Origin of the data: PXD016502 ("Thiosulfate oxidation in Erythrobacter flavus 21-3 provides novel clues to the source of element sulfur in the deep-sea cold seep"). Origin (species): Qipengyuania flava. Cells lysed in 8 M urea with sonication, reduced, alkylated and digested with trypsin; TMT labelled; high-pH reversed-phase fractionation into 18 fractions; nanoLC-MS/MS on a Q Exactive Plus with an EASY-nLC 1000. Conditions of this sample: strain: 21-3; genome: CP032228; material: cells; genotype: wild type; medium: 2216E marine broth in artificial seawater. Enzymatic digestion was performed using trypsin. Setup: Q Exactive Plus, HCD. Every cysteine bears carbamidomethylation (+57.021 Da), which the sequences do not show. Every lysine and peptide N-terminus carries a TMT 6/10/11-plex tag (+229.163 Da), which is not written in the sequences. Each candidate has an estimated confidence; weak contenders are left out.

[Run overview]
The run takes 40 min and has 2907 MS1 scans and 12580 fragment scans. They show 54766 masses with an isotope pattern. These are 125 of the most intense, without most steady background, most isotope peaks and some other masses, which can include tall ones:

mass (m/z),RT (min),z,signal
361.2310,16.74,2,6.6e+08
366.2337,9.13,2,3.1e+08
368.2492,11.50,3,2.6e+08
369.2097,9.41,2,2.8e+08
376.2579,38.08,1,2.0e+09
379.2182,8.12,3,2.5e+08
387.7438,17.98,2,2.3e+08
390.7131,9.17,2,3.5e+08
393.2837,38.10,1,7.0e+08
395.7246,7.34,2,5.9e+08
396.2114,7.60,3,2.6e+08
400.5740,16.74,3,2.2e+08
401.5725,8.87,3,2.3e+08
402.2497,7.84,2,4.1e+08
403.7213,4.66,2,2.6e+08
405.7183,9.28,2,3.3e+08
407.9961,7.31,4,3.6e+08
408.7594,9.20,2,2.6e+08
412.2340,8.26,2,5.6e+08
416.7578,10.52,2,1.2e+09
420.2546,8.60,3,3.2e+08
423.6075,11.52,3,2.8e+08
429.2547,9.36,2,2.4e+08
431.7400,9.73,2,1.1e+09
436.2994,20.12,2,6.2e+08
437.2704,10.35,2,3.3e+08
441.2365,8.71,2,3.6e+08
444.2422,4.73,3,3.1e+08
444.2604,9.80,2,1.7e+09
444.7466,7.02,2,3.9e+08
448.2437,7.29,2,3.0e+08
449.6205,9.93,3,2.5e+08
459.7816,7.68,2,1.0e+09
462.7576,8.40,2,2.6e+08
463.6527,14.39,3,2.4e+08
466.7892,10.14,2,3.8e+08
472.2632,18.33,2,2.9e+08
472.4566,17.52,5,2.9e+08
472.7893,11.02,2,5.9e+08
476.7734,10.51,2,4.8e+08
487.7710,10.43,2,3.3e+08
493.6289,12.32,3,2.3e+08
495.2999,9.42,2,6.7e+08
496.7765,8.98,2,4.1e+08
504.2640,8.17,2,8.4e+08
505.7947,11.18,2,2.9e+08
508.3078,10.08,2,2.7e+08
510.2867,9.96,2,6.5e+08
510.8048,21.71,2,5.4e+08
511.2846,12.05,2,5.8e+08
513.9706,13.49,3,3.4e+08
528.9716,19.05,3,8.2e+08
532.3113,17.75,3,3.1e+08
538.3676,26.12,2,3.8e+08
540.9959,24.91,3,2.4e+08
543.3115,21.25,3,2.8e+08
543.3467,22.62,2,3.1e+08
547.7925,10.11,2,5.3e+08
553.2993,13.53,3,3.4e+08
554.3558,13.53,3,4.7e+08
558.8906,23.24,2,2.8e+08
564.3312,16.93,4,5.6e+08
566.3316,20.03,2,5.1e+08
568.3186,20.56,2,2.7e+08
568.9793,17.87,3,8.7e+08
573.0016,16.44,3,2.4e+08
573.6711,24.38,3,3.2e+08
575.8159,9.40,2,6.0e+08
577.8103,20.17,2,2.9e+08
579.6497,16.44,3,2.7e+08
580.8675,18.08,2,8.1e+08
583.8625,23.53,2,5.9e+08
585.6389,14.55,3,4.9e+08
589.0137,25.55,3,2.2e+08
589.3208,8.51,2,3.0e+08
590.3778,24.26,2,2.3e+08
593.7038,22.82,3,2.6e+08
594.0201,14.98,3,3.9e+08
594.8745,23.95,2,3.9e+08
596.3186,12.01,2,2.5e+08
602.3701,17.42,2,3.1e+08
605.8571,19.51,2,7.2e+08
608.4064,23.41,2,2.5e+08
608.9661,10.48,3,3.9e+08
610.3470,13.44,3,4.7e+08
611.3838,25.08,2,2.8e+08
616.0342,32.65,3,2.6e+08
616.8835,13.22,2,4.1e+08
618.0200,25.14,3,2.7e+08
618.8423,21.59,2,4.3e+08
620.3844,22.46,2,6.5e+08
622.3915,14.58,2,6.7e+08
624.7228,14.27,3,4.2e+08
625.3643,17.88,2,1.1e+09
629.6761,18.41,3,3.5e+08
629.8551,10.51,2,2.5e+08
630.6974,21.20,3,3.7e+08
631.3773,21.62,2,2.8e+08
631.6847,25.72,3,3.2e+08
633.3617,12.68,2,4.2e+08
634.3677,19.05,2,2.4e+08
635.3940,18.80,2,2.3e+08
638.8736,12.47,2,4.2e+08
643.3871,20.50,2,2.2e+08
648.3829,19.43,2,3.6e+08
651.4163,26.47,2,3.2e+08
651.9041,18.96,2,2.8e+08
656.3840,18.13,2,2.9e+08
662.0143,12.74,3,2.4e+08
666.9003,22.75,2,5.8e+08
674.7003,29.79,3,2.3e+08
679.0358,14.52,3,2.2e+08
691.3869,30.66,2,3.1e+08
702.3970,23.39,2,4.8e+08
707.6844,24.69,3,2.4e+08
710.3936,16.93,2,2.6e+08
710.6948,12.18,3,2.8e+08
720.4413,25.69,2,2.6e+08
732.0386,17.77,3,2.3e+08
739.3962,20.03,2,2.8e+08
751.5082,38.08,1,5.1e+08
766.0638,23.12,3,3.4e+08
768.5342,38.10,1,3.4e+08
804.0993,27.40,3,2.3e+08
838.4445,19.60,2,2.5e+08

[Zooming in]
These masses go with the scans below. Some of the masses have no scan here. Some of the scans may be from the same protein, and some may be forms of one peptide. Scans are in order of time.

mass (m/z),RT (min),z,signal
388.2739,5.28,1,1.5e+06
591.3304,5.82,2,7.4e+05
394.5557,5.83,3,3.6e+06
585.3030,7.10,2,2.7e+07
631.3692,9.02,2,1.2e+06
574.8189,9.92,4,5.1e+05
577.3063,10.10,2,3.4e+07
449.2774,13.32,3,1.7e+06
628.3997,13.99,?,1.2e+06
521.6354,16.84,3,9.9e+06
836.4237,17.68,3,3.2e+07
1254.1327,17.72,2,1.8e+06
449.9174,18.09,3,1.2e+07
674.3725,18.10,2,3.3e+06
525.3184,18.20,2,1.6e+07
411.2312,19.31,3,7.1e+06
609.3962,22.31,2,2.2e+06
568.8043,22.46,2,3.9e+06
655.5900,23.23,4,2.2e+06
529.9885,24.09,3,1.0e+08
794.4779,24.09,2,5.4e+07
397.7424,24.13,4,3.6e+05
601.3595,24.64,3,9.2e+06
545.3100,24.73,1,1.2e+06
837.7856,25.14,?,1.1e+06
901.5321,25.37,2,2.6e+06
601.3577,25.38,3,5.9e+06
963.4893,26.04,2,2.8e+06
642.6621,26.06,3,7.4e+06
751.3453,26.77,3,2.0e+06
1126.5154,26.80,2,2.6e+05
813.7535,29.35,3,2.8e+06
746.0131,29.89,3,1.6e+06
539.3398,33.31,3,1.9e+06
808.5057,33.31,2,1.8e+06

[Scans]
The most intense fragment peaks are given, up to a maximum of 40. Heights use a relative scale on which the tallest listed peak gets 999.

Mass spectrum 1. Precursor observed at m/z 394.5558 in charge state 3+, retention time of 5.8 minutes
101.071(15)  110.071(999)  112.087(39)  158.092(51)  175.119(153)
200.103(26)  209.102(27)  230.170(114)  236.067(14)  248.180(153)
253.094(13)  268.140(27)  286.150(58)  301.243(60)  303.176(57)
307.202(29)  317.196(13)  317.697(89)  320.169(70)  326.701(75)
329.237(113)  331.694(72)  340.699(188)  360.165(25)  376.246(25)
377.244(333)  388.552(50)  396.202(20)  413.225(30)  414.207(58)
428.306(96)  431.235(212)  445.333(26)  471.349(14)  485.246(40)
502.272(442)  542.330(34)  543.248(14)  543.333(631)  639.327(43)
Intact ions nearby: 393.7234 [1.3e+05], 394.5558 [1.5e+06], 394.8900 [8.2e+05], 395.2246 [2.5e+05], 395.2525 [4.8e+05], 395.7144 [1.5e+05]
Marked peaks: 175.12 = y(1) | 303.18 = y(2) | 431.24 = y(3) | 502.27 = y(4) | 639.33 = y(5) | 320.17 = y(5)^2+ | 329.24 = b(1) | 428.31 = b(2) | 543.33 = b(3) | 340.70 = b(4)^2+ | 158.09 = y(1)-NH3 | 286.15 = y(2)-NH3 | 413.23 = y(3)-H2O | 414.21 = y(3)-NH3 | 485.25 = y(4)-NH3 | 331.69 = b(4)-H2O^2+ | 301.24 = a(1) | 388.55 = precursor-H2O^3+ | 200.10 = AQ internal | 209.10 = HA internal | 253.09 = DH internal | 101.07 = immonium Q | 110.07 = immonium H | 112.09 = immonium R-NH3 | 230.17 = whole tag
Candidate: VVDHAQQR, 99%

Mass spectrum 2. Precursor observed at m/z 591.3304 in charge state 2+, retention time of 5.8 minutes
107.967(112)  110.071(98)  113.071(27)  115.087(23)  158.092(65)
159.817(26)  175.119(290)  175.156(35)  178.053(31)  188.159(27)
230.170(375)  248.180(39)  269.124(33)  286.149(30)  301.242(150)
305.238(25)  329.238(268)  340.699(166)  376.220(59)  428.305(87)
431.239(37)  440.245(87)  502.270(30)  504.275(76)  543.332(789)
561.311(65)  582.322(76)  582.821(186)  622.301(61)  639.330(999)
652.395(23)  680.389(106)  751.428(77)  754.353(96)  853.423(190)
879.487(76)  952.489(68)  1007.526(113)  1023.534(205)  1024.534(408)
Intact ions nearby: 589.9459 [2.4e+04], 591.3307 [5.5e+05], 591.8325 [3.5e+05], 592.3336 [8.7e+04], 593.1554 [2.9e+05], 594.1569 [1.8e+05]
Same neutral mass as scan 1, at another charge and at about the same time. Recurring here: scan 1's b(1), b(2), b(3), b(4)^2+, y(1), y(3), y(4) and y(5).
Marked peaks: 175.12 = y(1) | 431.24 = y(3) | 502.27 = y(4) | 639.33 = y(5) | 754.35 = y(6) | 853.42 = y(7) | 329.24 = b(1) | 428.31 = b(2) | 543.33 = b(3) | 680.39 = b(4) | 340.70 = b(4)^2+ | 751.43 = b(5) | 376.22 = b(5)^2+ | 879.49 = b(6) | 440.25 = b(6)^2+ | 504.28 = b(7)^2+ | 158.09 = y(1)-NH3 | 286.15 = y(2)-NH3 | 622.30 = y(5)-NH3 | 301.24 = a(1) | 652.40 = a(4) | 582.32 = precursor-H2O^2+ | 582.82 = precursor-NH3^2+ | 110.07 = immonium H | 230.17 = whole tag
Candidate: VVDHAQQR, 99%

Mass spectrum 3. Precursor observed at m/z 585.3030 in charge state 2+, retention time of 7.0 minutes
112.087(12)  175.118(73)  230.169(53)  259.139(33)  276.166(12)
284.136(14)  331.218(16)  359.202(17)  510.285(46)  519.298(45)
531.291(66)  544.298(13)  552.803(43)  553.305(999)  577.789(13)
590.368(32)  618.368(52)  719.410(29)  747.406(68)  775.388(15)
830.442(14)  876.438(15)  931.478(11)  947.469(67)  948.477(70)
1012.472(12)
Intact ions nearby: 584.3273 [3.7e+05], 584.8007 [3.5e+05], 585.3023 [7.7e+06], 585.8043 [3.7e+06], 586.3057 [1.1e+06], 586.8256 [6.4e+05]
Marked peaks: 175.12 = y(1) | 276.17 = y(2) | 331.22 = b(1) | 519.30 = b(3) | 618.37 = b(4) | 747.41 = b(5) | 259.14 = y(2)-NH3 | 359.20 = y(3)-CH4SO | 775.39 = y(7)-CH4SO | 830.44 = b(6)-CH4SO | 876.44 = b(6)-H2O | 590.37 = a(4) | 719.41 = a(5) | 553.31 = precursor-CH4SO^2+ | 112.09 = immonium R-NH3 | 230.17 = whole tag
Candidate: TSTVEM[+15.9949]TR, 99%

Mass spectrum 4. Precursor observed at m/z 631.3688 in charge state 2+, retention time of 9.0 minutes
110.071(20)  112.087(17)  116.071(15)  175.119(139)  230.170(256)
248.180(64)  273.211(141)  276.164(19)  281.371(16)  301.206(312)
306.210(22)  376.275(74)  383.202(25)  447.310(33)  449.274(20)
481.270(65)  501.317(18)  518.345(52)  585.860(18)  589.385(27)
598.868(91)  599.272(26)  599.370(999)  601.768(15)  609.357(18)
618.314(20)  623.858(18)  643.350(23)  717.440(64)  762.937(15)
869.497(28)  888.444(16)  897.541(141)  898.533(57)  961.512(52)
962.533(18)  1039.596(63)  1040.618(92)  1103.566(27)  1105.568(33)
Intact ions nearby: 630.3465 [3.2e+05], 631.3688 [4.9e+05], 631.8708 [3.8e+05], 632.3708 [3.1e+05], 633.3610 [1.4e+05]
Marked peaks: 376.28 = y(1) | 447.31 = y(2) | 518.35 = y(3) | 589.39 = y(4) | 717.44 = y(6) | 481.27 = y(8)^2+ | 301.21 = b(1) | 501.32 = y(3)-NH3 | 609.36 = b(5)-CH4SO | 273.21 = a(1) | 599.37 = precursor-CH4SO^2+ | 230.17 = whole tag
Candidate: APM[+15.9949]GAAAAK, 90%

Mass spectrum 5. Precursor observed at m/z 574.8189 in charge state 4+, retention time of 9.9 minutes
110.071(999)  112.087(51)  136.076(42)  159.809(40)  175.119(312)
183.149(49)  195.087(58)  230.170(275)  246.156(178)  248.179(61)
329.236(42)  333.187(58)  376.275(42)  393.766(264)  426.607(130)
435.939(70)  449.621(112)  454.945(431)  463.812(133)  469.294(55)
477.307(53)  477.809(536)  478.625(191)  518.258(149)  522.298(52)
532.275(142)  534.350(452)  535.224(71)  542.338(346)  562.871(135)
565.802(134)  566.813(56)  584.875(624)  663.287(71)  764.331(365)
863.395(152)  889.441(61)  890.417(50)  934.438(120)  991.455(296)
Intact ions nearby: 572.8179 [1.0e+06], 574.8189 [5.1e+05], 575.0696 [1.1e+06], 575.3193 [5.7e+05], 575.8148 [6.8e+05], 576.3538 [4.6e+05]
Marked peaks: 175.12 = y(1) | 246.16 = y(2) | 535.22 = y(4) | 663.29 = y(5) | 764.33 = y(6) | 863.40 = y(7) | 934.44 = y(8) | 991.46 = y(9) | 393.77 = b(3)^2+ | 477.81 = b(5)^2+ | 534.35 = b(6)^2+ | 584.88 = b(7)^2+ | 435.94 = b(8)^3+ | 454.95 = b(9)^3+ | 478.63 = b(10)^3+ | 469.29 = b(5)-NH3^2+ | 195.09 = HG internal | 110.07 = immonium H | 112.09 = immonium R-NH3 | 230.17 = whole tag
Candidate: KAQPALTHGAVTQCEAR, 99%

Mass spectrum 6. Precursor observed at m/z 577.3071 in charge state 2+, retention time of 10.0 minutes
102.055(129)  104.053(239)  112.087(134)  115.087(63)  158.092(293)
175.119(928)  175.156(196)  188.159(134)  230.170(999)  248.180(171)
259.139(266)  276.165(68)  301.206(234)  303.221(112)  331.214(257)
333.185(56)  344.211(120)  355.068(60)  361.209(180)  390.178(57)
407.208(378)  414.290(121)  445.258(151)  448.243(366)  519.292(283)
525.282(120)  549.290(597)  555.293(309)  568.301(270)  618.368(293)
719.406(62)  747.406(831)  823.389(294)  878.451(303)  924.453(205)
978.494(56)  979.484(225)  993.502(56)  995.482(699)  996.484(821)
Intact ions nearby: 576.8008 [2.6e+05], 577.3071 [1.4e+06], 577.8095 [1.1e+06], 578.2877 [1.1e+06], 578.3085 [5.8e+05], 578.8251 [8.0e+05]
Relative to scan 3, the neutral mass is about 15.99 Da lighter. The peaks in common include scan 3's b(1), b(3), b(4), b(5), y(1) and y(2).
Marked peaks: 175.12 = y(1) | 276.17 = y(2) | 407.21 = y(3) | 823.39 = y(7) | 331.21 = b(1) | 519.29 = b(3) | 618.37 = b(4) | 747.41 = b(5) | 878.45 = b(6) | 979.48 = b(7) | 158.09 = y(1)-NH3 | 259.14 = y(2)-NH3 | 390.18 = y(3)-NH3 | 303.22 = a(1) | 719.41 = a(5) | 568.30 = precursor-H2O^2+ | 102.06 = immonium E | 104.05 = immonium M | 112.09 = immonium R-NH3 | 230.17 = whole tag
Candidate: TSTVEMTR, 99%

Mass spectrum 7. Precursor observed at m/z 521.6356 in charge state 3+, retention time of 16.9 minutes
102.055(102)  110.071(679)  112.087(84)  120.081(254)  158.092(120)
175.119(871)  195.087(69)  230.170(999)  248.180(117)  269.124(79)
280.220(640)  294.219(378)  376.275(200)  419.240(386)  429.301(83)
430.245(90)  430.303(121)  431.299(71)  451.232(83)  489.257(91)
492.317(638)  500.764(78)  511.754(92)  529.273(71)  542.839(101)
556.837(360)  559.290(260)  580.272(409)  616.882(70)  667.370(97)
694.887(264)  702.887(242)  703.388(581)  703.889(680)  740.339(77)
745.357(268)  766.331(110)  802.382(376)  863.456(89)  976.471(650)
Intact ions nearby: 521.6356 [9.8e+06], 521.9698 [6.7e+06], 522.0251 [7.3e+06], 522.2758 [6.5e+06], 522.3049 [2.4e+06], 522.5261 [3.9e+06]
Marked peaks: 175.12 = y(1) | 451.23 = y(3) | 580.27 = y(4) | 766.33 = y(6) | 976.47 = y(8) | 294.22 = b(1)^2+ | 492.32 = b(5)^2+ | 556.84 = b(6)^2+ | 694.89 = b(8)^2+ | 158.09 = y(1)-NH3 | 102.06 = immonium E | 112.09 = immonium R-NH3 | 120.08 = immonium F | 230.17 = whole tag
Candidate: KPLADEFER, 99%

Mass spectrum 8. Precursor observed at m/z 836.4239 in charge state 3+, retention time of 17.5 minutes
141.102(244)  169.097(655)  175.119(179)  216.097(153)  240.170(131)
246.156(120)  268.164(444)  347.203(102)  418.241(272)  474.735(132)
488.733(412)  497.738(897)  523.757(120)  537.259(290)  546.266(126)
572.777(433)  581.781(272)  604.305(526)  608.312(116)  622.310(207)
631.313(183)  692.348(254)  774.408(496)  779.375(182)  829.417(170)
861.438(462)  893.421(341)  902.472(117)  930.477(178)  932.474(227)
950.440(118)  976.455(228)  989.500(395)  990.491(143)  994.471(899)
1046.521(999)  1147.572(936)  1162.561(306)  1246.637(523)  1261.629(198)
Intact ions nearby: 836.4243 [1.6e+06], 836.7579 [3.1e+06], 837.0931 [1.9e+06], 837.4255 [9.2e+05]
Marked peaks: 175.12 = y(1) | 246.16 = y(2) | 347.20 = y(3) | 418.24 = y(4) | 604.31 = y(6) | 774.41 = y(8) | 861.44 = y(9) | 932.47 = y(10) | 989.50 = y(11) | 1046.52 = y(12) | 1147.57 = y(13) | 1246.64 = y(14) | 692.35 = b(4) | 779.38 = b(5) | 893.42 = b(6) | 994.47 = b(7) | 1162.56 = b(9) | 1261.63 = b(10) | 930.48 = b(7)-CH4SO | 976.46 = b(7)-H2O | 141.10 = PA-CO internal | 169.10 = PA internal | 216.10 = NT internal | 268.16 = PAV internal
Candidate: M[+15.9949]EVSSNTPAVVTGGASGLGEATAR, 99%

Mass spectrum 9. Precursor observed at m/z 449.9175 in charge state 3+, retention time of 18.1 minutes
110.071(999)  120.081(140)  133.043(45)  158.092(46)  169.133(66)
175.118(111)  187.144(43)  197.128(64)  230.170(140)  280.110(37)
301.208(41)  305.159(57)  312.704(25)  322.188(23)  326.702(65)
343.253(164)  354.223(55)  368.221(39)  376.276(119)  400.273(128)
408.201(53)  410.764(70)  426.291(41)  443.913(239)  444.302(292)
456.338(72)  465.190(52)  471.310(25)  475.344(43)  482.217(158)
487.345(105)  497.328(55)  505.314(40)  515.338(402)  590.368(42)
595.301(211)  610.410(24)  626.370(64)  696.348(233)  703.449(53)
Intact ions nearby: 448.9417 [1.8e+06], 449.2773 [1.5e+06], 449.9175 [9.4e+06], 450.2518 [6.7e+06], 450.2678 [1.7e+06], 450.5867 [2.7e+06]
Marked peaks: 175.12 = y(1) | 322.19 = y(2) | 482.22 = y(3) | 595.30 = y(4) | 696.35 = y(5) | 343.25 = b(1) | 444.30 = b(2) | 515.34 = b(3) | 326.70 = b(4)^2+ | 158.09 = y(1)-NH3 | 305.16 = y(2)-NH3 | 465.19 = y(3)-NH3 | 408.20 = y(6)-H2O^2+ | 426.29 = b(2)-H2O | 497.33 = b(3)-H2O | 368.22 = b(5)-H2O^2+ | 487.35 = a(3) | 443.91 = precursor-H2O^3+ | 110.07 = immonium H | 120.08 = immonium F | 133.04 = immonium C(cam) | 230.17 = whole tag
Candidate: LTAHTLCFR, 99%

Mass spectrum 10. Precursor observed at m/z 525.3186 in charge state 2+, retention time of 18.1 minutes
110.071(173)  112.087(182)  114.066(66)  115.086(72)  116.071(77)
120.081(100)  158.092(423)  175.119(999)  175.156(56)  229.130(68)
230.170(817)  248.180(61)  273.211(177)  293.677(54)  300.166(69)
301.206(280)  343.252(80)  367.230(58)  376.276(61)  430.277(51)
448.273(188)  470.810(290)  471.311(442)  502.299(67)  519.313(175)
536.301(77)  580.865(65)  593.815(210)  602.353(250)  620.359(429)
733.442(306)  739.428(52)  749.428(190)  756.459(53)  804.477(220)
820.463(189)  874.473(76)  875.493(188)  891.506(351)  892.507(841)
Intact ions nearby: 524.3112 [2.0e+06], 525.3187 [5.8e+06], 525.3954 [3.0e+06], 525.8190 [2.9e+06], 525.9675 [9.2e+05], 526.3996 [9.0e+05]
Marked peaks: 175.12 = y(1) | 430.28 = y(4) | 602.35 = y(6) | 749.43 = y(7) | 301.21 = b(1) | 448.27 = b(2) | 519.31 = b(3) | 620.36 = b(4) | 733.44 = b(5) | 804.48 = b(6) | 158.09 = y(1)-NH3 | 229.13 = y(2)-NH3 | 300.17 = y(3)-NH3 | 273.21 = a(1) | 112.09 = immonium R-NH3 | 120.08 = immonium F | 230.17 = whole tag
Candidate: AFATLAAR, 99%

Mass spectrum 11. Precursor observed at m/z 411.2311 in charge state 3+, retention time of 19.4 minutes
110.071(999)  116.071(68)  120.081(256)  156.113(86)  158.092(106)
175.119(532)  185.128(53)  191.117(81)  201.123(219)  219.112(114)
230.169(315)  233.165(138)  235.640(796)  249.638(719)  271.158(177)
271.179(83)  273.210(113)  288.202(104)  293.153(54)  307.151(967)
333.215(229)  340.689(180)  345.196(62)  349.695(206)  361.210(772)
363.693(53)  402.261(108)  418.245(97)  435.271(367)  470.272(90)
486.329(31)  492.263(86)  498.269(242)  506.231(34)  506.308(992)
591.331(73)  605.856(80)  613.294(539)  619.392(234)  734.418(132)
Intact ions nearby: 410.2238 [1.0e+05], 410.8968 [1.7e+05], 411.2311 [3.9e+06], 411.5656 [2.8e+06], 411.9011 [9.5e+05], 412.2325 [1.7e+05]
Marked peaks: 175.12 = y(1) | 288.20 = y(2) | 435.27 = y(3) | 506.31 = y(4) | 619.39 = y(5) | 734.42 = y(6) | 361.21 = b(1) | 498.27 = b(2) | 249.64 = b(2)^2+ | 613.29 = b(3) | 307.15 = b(3)^2+ | 363.69 = b(4)^2+ | 158.09 = y(1)-NH3 | 271.18 = y(2)-NH3 | 418.25 = y(3)-NH3 | 333.22 = a(1) | 470.27 = a(2) | 185.13 = IA internal | 191.12 = AF-CO internal | 219.11 = AF internal | 110.07 = immonium H | 120.08 = immonium F | 230.17 = whole tag
Candidate: MHDIAFIR, 99%

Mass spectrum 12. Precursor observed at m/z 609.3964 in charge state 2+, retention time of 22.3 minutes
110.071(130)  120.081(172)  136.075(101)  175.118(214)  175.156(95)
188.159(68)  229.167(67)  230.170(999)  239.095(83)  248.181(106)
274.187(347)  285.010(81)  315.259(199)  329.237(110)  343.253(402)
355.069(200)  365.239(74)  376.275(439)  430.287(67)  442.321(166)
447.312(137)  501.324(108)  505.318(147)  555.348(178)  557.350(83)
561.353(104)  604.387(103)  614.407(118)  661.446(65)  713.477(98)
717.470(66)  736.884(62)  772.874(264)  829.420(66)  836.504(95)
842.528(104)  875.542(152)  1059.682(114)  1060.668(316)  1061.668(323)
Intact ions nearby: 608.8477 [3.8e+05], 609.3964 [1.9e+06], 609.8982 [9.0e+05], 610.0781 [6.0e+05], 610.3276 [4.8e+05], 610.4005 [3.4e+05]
Marked peaks: 376.28 = y(1) | 505.32 = y(2) | 604.39 = y(3) | 717.47 = y(4) | 875.54 = y(6) | 343.25 = b(1) | 430.29 = b(2) | 501.32 = b(3) | 614.41 = b(4) | 713.48 = b(5) | 842.53 = b(6) | 315.26 = a(1) | 230.17 = whole tag
Candidate: LSALVEK, 99%

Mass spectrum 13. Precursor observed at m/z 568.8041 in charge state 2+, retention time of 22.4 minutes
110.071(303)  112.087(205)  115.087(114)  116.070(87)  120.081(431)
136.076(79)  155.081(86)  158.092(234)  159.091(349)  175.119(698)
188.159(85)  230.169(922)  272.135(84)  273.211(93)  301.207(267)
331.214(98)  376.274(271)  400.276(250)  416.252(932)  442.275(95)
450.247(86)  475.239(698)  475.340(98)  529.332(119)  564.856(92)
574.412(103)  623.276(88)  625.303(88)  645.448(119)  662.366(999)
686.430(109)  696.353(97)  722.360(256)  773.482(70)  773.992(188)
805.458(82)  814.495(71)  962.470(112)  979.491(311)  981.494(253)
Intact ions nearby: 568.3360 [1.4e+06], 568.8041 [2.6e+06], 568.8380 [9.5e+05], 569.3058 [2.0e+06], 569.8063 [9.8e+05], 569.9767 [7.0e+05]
Marked peaks: 175.12 = y(1) | 475.24 = y(3) | 301.21 = b(1) | 400.28 = b(2) | 662.37 = b(4) | 158.09 = y(1)-NH3 | 272.14 = y(2)-NH3 | 529.33 = b(3)-H2O | 273.21 = a(1) | 112.09 = immonium R-NH3 | 120.08 = immonium F | 159.09 = immonium W | 230.17 = whole tag
Candidate: AVFDWNR, 45%

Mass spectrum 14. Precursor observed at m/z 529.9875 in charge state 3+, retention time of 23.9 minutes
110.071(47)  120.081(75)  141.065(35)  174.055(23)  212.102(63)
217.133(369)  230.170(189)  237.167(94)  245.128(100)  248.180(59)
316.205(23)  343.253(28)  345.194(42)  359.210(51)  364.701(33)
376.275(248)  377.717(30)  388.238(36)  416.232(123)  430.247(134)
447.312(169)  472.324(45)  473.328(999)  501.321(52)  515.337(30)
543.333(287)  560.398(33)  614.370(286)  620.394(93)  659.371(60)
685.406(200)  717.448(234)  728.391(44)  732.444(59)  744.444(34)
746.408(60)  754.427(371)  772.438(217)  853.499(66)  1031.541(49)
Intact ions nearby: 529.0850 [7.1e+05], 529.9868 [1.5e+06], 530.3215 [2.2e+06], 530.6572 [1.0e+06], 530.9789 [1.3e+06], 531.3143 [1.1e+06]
Marked peaks: 376.28 = y(1) | 473.33 = y(2) | 237.17 = y(2)^2+ | 620.39 = y(3) | 717.45 = y(4) | 359.21 = b(1) | 430.25 = b(2) | 543.33 = b(3) | 614.37 = b(4) | 685.41 = b(5) | 772.44 = b(6) | 754.43 = b(6)-H2O | 853.50 = b(7)-H2O | 515.34 = a(3) | 744.44 = a(6) | 217.13 = PF-CO internal | 245.13 = PF internal | 120.08 = immonium F | 230.17 = whole tag
Candidate: EALAASVPFPK, 99%

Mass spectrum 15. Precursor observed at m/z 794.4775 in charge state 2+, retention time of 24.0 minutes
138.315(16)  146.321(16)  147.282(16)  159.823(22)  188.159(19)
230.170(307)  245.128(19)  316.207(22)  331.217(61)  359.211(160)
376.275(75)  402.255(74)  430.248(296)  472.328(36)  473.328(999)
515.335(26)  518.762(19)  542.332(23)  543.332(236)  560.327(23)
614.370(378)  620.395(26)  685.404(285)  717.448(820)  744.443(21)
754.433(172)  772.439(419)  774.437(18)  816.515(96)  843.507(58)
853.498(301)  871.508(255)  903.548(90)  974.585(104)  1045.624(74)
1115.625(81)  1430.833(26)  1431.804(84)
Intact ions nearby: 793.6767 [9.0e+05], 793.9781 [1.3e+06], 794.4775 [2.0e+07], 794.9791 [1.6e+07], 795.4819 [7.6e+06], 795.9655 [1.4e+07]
Same neutral mass as scan 14, at another charge and at about the same time. The peaks in common include that scan's b(3), b(4), b(5), b(6), y(1), y(2), y(3) and y(4).
Marked peaks: 376.28 = y(1) | 473.33 = y(2) | 620.40 = y(3) | 717.45 = y(4) | 816.52 = y(5) | 903.55 = y(6) | 974.59 = y(7) | 1045.62 = y(8) | 359.21 = b(1) | 430.25 = b(2) | 543.33 = b(3) | 614.37 = b(4) | 685.40 = b(5) | 772.44 = b(6) | 871.51 = b(7) | 1115.63 = b(9) | 754.43 = b(6)-H2O | 853.50 = b(7)-H2O | 331.22 = a(1) | 402.26 = a(2) | 515.34 = a(3) | 744.44 = a(6) | 843.51 = a(7) | 245.13 = PF internal | 230.17 = whole tag
Candidate: EALAASVPFPK, 99%

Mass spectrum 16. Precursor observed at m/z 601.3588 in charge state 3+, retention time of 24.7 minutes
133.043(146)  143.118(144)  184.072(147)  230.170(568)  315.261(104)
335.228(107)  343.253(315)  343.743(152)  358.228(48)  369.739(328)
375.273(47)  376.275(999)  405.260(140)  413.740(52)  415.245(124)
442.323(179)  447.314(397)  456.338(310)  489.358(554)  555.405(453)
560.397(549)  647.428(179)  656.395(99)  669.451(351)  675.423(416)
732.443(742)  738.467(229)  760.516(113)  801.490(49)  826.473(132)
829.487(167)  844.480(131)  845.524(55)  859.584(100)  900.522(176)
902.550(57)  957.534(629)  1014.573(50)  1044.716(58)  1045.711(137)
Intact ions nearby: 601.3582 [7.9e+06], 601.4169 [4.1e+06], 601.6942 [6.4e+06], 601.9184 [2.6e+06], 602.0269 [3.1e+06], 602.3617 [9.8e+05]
Marked peaks: 376.28 = y(1) | 489.36 = y(2) | 560.40 = y(3) | 675.42 = y(4) | 732.44 = y(5) | 845.52 = y(6) | 902.55 = y(7) | 343.25 = b(1) | 456.34 = b(2) | 555.41 = b(3) | 669.45 = b(4) | 829.49 = b(5) | 900.52 = b(6) | 957.53 = b(7) | 315.26 = a(1) | 801.49 = a(5) | 133.04 = immonium C(cam) | 230.17 = whole tag
Candidate: ILVNCAGIGN[+0.9840]AIK, 99%

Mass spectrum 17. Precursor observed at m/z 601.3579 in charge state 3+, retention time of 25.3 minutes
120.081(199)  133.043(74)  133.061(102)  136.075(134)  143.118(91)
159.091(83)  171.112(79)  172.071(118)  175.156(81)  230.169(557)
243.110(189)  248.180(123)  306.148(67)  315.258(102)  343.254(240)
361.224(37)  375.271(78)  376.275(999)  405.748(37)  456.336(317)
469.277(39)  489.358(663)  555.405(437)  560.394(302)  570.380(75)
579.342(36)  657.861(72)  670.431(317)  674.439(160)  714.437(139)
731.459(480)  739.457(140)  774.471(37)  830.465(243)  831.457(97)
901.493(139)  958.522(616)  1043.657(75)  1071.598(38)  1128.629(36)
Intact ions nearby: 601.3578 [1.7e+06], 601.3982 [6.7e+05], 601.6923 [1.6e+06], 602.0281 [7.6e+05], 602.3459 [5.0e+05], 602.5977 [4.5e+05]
The same precursor as scan 16. A modification may sit on another residue here, which would move the fragments between the two sites. Recurring here: that scan's b(1), b(2), b(3), y(1), y(2) and y(3).
Marked peaks: 376.28 = y(1) | 489.36 = y(2) | 560.39 = y(3) | 674.44 = y(4) | 731.46 = y(5) | 343.25 = b(1) | 456.34 = b(2) | 555.41 = b(3) | 670.43 = b(4) | 830.47 = b(5) | 901.49 = b(6) | 958.52 = b(7) | 1071.60 = b(8) | 1128.63 = b(9) | 714.44 = y(5)-NH3 | 315.26 = a(1) | 143.12 = GI-CO internal | 171.11 = GI internal | 172.07 = GN internal | 243.11 = GNA internal | 133.04 = immonium C(cam) | 230.17 = whole tag
Candidate: ILVN[+0.9840]CAGIGNAIK, 99%

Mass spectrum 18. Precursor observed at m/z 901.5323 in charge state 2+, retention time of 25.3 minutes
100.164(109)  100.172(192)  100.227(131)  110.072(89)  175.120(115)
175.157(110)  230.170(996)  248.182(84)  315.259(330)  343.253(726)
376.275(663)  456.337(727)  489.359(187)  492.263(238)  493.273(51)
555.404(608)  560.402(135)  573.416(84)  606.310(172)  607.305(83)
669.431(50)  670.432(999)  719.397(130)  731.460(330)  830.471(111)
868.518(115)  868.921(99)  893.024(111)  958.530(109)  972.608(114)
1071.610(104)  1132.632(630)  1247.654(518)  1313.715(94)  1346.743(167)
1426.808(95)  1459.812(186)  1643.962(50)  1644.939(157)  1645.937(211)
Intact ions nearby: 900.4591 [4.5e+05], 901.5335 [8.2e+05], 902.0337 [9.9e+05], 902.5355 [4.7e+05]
Same neutral mass as scan 17, in a different charge state and at about the same time. Shared peaks include that scan's b(4), b(5), b(7), b(8), y(1), y(2), y(3) and y(5).
Marked peaks: 376.28 = y(1) | 489.36 = y(2) | 560.40 = y(3) | 731.46 = y(5) | 972.61 = y(8) | 1132.63 = y(9) | 1247.65 = y(10) | 1346.74 = y(11) | 1459.81 = y(12) | 343.25 = b(1) | 456.34 = b(2) | 555.40 = b(3) | 670.43 = b(4) | 830.47 = b(5) | 958.53 = b(7) | 1071.61 = b(8) | 1313.72 = b(11) | 1426.81 = b(12) | 315.26 = a(1) | 893.02 = precursor-NH3^2+ | 230.17 = whole tag
Candidate: ILVN[+0.9840]CAGIGNAIK, 99%

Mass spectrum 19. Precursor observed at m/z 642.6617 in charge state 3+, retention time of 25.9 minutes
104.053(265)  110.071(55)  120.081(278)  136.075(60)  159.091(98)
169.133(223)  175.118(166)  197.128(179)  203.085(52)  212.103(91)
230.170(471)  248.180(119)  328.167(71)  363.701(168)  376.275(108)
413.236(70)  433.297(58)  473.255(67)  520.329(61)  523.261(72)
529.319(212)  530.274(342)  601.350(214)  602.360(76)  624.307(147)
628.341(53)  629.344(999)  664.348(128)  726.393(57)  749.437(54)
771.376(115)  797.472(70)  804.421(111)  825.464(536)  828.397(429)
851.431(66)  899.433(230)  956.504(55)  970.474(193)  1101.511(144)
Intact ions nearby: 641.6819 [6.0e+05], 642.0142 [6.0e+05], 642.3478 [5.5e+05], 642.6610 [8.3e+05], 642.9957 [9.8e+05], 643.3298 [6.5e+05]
Marked peaks: 175.12 = y(1) | 523.26 = y(4) | 624.31 = y(5) | 771.38 = y(6) | 828.40 = y(7) | 899.43 = y(8) | 970.47 = y(9) | 1101.51 = y(10) | 473.26 = b(2) | 530.27 = b(3) | 629.34 = b(4) | 726.39 = b(5) | 825.46 = b(6) | 956.50 = b(7) | 601.35 = a(4) | 797.47 = a(6) | 169.13 = VP-CO internal | 197.13 = VP internal | 203.09 = MA internal | 328.17 = PVM internal | 104.05 = immonium M | 120.08 = immonium F | 230.17 = whole tag
Candidate: NEGVPVMAAGFTNFSR, 99%

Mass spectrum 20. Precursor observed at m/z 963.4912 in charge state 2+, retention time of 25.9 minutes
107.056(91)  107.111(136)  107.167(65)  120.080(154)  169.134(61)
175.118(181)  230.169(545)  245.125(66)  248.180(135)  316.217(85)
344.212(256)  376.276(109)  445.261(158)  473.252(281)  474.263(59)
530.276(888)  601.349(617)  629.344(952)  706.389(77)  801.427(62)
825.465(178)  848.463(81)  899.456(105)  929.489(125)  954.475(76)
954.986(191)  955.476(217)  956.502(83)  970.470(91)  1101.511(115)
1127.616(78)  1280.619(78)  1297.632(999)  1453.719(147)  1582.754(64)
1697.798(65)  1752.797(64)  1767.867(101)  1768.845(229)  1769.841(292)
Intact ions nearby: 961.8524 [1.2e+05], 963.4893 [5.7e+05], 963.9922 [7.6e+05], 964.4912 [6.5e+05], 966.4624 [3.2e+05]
The same neutral mass as scan 19, in a different charge state and at about the same time. Shared peaks include that scan's b(2), b(3), b(4), b(6), b(7), y(1), y(9) and y(10).
Marked peaks: 175.12 = y(1) | 970.47 = y(9) | 1101.51 = y(10) | 1297.63 = y(12) | 1453.72 = y(14) | 1582.75 = y(15) | 344.21 = b(1) | 473.25 = b(2) | 530.28 = b(3) | 629.34 = b(4) | 825.47 = b(6) | 956.50 = b(7) | 245.13 = y(2)-NH3 | 316.22 = a(1) | 445.26 = a(2) | 601.35 = a(4) | 954.48 = precursor-H2O^2+ | 120.08 = immonium F | 230.17 = whole tag
Candidate: NEGVPVMAAGFTNFSR, 90%

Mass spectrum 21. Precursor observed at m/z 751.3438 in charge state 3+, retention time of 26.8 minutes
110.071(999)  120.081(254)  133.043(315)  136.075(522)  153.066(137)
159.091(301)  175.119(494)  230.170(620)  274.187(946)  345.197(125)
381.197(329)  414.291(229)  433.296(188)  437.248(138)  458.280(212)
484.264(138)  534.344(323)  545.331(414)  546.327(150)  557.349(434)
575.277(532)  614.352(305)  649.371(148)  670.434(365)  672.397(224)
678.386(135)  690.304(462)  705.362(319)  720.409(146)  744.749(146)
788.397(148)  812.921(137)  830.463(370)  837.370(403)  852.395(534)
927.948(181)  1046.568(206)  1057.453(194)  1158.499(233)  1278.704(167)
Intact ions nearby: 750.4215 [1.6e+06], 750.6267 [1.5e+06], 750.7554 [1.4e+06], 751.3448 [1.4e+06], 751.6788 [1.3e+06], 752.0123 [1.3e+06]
Marked peaks: 175.12 = y(1) | 274.19 = y(2) | 575.28 = y(5) | 690.30 = y(6) | 837.37 = y(7) | 1057.45 = y(9) | 1158.50 = y(10) | 414.29 = b(2) | 545.33 = b(3) | 705.36 = b(4) | 852.40 = b(5) | 788.40 = b(5)-CH4SO | 120.08 = immonium F | 133.04 = immonium C(cam) | 136.08 = immonium Y | 230.17 = whole tag
Candidate: LAMCM[+15.9949]IETGYFN[+0.9840]GEDVR, 99%

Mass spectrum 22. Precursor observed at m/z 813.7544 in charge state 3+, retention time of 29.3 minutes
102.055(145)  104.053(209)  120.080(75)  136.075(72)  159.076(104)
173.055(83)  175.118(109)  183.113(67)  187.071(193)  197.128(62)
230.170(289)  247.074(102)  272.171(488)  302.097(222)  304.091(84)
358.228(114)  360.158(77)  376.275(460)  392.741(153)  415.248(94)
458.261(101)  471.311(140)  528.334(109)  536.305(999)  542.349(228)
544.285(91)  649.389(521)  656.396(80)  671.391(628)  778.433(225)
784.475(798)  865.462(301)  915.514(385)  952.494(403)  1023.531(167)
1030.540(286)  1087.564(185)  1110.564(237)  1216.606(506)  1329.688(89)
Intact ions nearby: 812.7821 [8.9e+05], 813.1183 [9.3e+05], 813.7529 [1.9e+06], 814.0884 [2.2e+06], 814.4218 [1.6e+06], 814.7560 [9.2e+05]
Marked peaks: 376.28 = y(1) | 536.31 = y(2) | 649.39 = y(3) | 778.43 = y(4) | 865.46 = y(5) | 952.49 = y(6) | 1023.53 = y(7) | 1110.56 = y(8) | 358.23 = b(1) | 471.31 = b(2) | 542.35 = b(3) | 671.39 = b(4) | 784.48 = b(5) | 915.51 = b(6) | 1030.54 = b(7) | 1087.56 = b(8) | 1216.61 = b(9) | 1329.69 = b(10) | 159.08 = SA internal | 173.06 = DG internal | 187.07 = GE internal | 247.07 = MD internal | 302.10 = DGE internal | 360.16 = LMD internal | 102.06 = immonium E | 104.05 = immonium M | 230.17 = whole tag
Candidate: QLAELMDGELSASSEICK, 99%

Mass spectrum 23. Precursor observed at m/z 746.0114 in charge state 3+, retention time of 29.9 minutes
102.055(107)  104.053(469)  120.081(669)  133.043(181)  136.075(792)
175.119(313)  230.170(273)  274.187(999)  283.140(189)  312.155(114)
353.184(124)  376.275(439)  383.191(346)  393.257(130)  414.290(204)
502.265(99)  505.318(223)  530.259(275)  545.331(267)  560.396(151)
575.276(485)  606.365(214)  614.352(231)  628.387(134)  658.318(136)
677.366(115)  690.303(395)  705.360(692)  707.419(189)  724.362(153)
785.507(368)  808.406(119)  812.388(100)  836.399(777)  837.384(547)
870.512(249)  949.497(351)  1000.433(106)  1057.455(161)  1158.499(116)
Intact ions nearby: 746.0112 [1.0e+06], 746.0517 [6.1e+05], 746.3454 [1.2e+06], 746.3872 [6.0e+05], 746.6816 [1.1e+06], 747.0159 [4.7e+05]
Relative to scan 21, this peptide measures about 16.00 Da lighter. Recurring here: scan 21's b(3), b(4), y(1), y(2), y(5), y(6), y(9) and y(10). Shifted by that mass: that scan's b(5) to 836.40.
Marked peaks: 175.12 = y(1) | 274.19 = y(2) | 575.28 = y(5) | 690.30 = y(6) | 1000.43 = y(8) | 1057.46 = y(9) | 1158.50 = y(10) | 414.29 = b(2) | 545.33 = b(3) | 705.36 = b(4) | 836.40 = b(5) | 677.37 = a(4) | 808.41 = a(5) | 102.06 = immonium E | 104.05 = immonium M | 120.08 = immonium F | 133.04 = immonium C(cam) | 136.08 = immonium Y | 230.17 = whole tag
Candidate: LAMCMIETGYFN[+0.9840]GEDVR, 99%

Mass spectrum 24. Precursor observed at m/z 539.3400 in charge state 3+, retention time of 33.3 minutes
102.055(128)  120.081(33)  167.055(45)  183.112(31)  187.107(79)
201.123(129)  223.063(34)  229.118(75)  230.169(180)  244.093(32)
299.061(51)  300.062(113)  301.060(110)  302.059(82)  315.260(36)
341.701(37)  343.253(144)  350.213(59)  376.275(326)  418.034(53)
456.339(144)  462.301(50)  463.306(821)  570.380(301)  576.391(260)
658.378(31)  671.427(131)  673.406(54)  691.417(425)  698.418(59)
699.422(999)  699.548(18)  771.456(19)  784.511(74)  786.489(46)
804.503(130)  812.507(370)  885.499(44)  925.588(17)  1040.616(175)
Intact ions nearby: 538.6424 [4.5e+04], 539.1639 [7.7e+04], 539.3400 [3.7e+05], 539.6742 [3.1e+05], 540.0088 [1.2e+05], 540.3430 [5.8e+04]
Marked peaks: 376.28 = y(1) | 463.31 = y(2) | 576.39 = y(3) | 691.42 = y(4) | 804.50 = y(5) | 343.25 = b(1) | 456.34 = b(2) | 570.38 = b(3) | 699.42 = b(4) | 812.51 = b(5) | 925.59 = b(6) | 1040.62 = b(7) | 673.41 = y(4)-H2O | 786.49 = y(5)-H2O | 315.26 = a(1) | 671.43 = a(4) | 784.51 = a(5) | 183.11 = LS-H2O internal | 201.12 = LS internal | 229.12 = LD internal | 244.09 = NE internal | 102.06 = immonium E | 230.17 = whole tag
Candidate: LLNELLDLSK, 99%

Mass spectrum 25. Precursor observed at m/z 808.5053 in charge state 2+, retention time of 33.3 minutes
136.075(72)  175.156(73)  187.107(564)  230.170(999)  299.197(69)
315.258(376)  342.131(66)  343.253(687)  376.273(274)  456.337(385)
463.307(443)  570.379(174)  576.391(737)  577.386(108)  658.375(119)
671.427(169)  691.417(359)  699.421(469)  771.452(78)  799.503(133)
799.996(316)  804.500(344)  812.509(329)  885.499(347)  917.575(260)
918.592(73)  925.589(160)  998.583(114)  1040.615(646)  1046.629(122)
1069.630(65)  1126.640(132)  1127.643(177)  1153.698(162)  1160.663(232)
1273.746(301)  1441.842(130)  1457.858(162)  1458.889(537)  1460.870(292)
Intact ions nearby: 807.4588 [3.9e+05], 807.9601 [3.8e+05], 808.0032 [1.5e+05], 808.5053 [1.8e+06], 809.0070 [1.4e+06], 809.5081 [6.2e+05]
Same neutral mass as scan 24, in a different charge state and at about the same time. Shared peaks include that scan's b(5), b(6), b(7), y(1), y(2), y(3), y(4) and y(5).
Marked peaks: 376.27 = y(1) | 463.31 = y(2) | 576.39 = y(3) | 691.42 = y(4) | 804.50 = y(5) | 917.58 = y(6) | 1046.63 = y(7) | 1160.66 = y(8) | 1273.75 = y(9) | 343.25 = b(1) | 456.34 = b(2) | 570.38 = b(3) | 699.42 = b(4) | 812.51 = b(5) | 925.59 = b(6) | 1040.62 = b(7) | 1153.70 = b(8) | 315.26 = a(1) | 671.43 = a(4) | 799.50 = precursor-H2O^2+ | 800.00 = precursor-NH3^2+ | 230.17 = whole tag
Candidate: LLNELLDLSK, 99%

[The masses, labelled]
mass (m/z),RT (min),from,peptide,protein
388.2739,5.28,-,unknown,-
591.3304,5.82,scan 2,VVDHAQQR,murE
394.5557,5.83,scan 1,VVDHAQQR,murE
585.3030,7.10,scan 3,TSTVEM[+15.9949]TR,murE
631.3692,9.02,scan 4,APM[+15.9949]GAAAAK,murE
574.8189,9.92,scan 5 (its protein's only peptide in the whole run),KAQPALTHGAVTQCEAR,DUF3459 domain-containing protein (A0A5P6NBW6) (rests on one peptide)
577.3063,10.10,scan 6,TSTVEMTR,murE
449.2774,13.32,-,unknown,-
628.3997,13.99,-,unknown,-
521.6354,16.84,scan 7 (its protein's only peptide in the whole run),KPLADEFER,Nucleotidyl transferase AbiEii/AbiGii toxin family protein (A0A5P6N8V6) (rests on one peptide)
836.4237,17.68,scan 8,M[+15.9949]EVSSNTPAVVTGGASGLGEATAR,SDR family NAD(P)-dependent oxidoreductase (A0A5P6NCW0)
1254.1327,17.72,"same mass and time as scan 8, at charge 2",M[+15.9949]EVSSNTPAVVTGGASGLGEATAR,SDR family NAD(P)-dependent oxidoreductase (A0A5P6NCW0)
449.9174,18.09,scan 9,LTAHTLCFR,serS
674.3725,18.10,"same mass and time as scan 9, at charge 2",LTAHTLCFR,serS
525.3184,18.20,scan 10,AFATLAAR,murE
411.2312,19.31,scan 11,MHDIAFIR,serS
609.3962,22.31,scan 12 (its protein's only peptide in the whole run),LSALVEK,SigD (rests on one peptide)
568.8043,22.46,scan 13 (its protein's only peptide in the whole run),AVFDWNR (only a guess),"Nuclear transport factor 2 family protein (A0A5P6NDY8), if the peptide is right (rests on one peptide)"
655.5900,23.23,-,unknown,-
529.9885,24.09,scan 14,EALAASVPFPK,SDR family NAD(P)-dependent oxidoreductase (A0A5P6NCW0)
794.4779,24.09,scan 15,EALAASVPFPK,SDR family NAD(P)-dependent oxidoreductase (A0A5P6NCW0)
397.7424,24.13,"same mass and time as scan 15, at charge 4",EALAASVPFPK,SDR family NAD(P)-dependent oxidoreductase (A0A5P6NCW0)
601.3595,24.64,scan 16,ILVNCAGIGN[+0.9840]AIK,SDR family NAD(P)-dependent oxidoreductase (A0A5P6NCW0)
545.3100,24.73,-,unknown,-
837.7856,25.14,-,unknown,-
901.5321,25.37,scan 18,ILVN[+0.9840]CAGIGNAIK,SDR family NAD(P)-dependent oxidoreductase (A0A5P6NCW0)
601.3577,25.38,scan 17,ILVN[+0.9840]CAGIGNAIK,SDR family NAD(P)-dependent oxidoreductase (A0A5P6NCW0)
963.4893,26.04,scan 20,NEGVPVMAAGFTNFSR,murE
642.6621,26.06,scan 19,NEGVPVMAAGFTNFSR,murE
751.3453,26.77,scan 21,LAMCM[+15.9949]IETGYFN[+0.9840]GEDVR,SDR family NAD(P)-dependent oxidoreductase (A0A5P6NCW0)
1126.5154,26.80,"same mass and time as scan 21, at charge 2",LAMCM[+15.9949]IETGYFN[+0.9840]GEDVR,SDR family NAD(P)-dependent oxidoreductase (A0A5P6NCW0)
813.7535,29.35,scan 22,QLAELMDGELSASSEICK,Sensory/regulatory protein RpfC (A0A5P6NE53)
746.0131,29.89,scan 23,LAMCMIETGYFN[+0.9840]GEDVR,SDR family NAD(P)-dependent oxidoreductase (A0A5P6NCW0)
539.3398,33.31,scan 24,LLNELLDLSK,Sensory/regulatory protein RpfC (A0A5P6NE53)
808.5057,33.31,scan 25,LLNELLDLSK,Sensory/regulatory protein RpfC (A0A5P6NE53)

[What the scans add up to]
- Scans 1, 2, 3, 4, 6, 10, 19 and 20: 5 peptides of UDP-N-acetylmuramoyl-L-alanyl-D-glutamate--2,6-diaminopimelate ligase (murE, A0A5P6NAM9, Qipengyuania flava). These scans cover residues 83-90, 109-116, 182-197, 242-249 and 386-394 of its 490 residues.
- Scans 8, 14, 15, 16, 17, 18, 21 and 23: 4 peptides of SDR family NAD(P)-dependent oxidoreductase (D0Y83_06870, A0A5P6NCW0, Qipengyuania flava). These scans cover residues 1-24, 81-93, 214-224 and 235-251 of its 261 residues.
- Scans 9 and 11: 2 peptides of Serine--tRNA ligase (serS, A0A5P6NCP0, Qipengyuania flava). These scans cover residues 1-8 and 253-261 of its 426 residues.
- Scans 22, 24 and 25: 2 peptides of Sensory/regulatory protein RpfC (D0Y83_14485, A0A5P6NE53, Qipengyuania flava). These scans cover residues 377-386 and 520-537 of its 801 residues.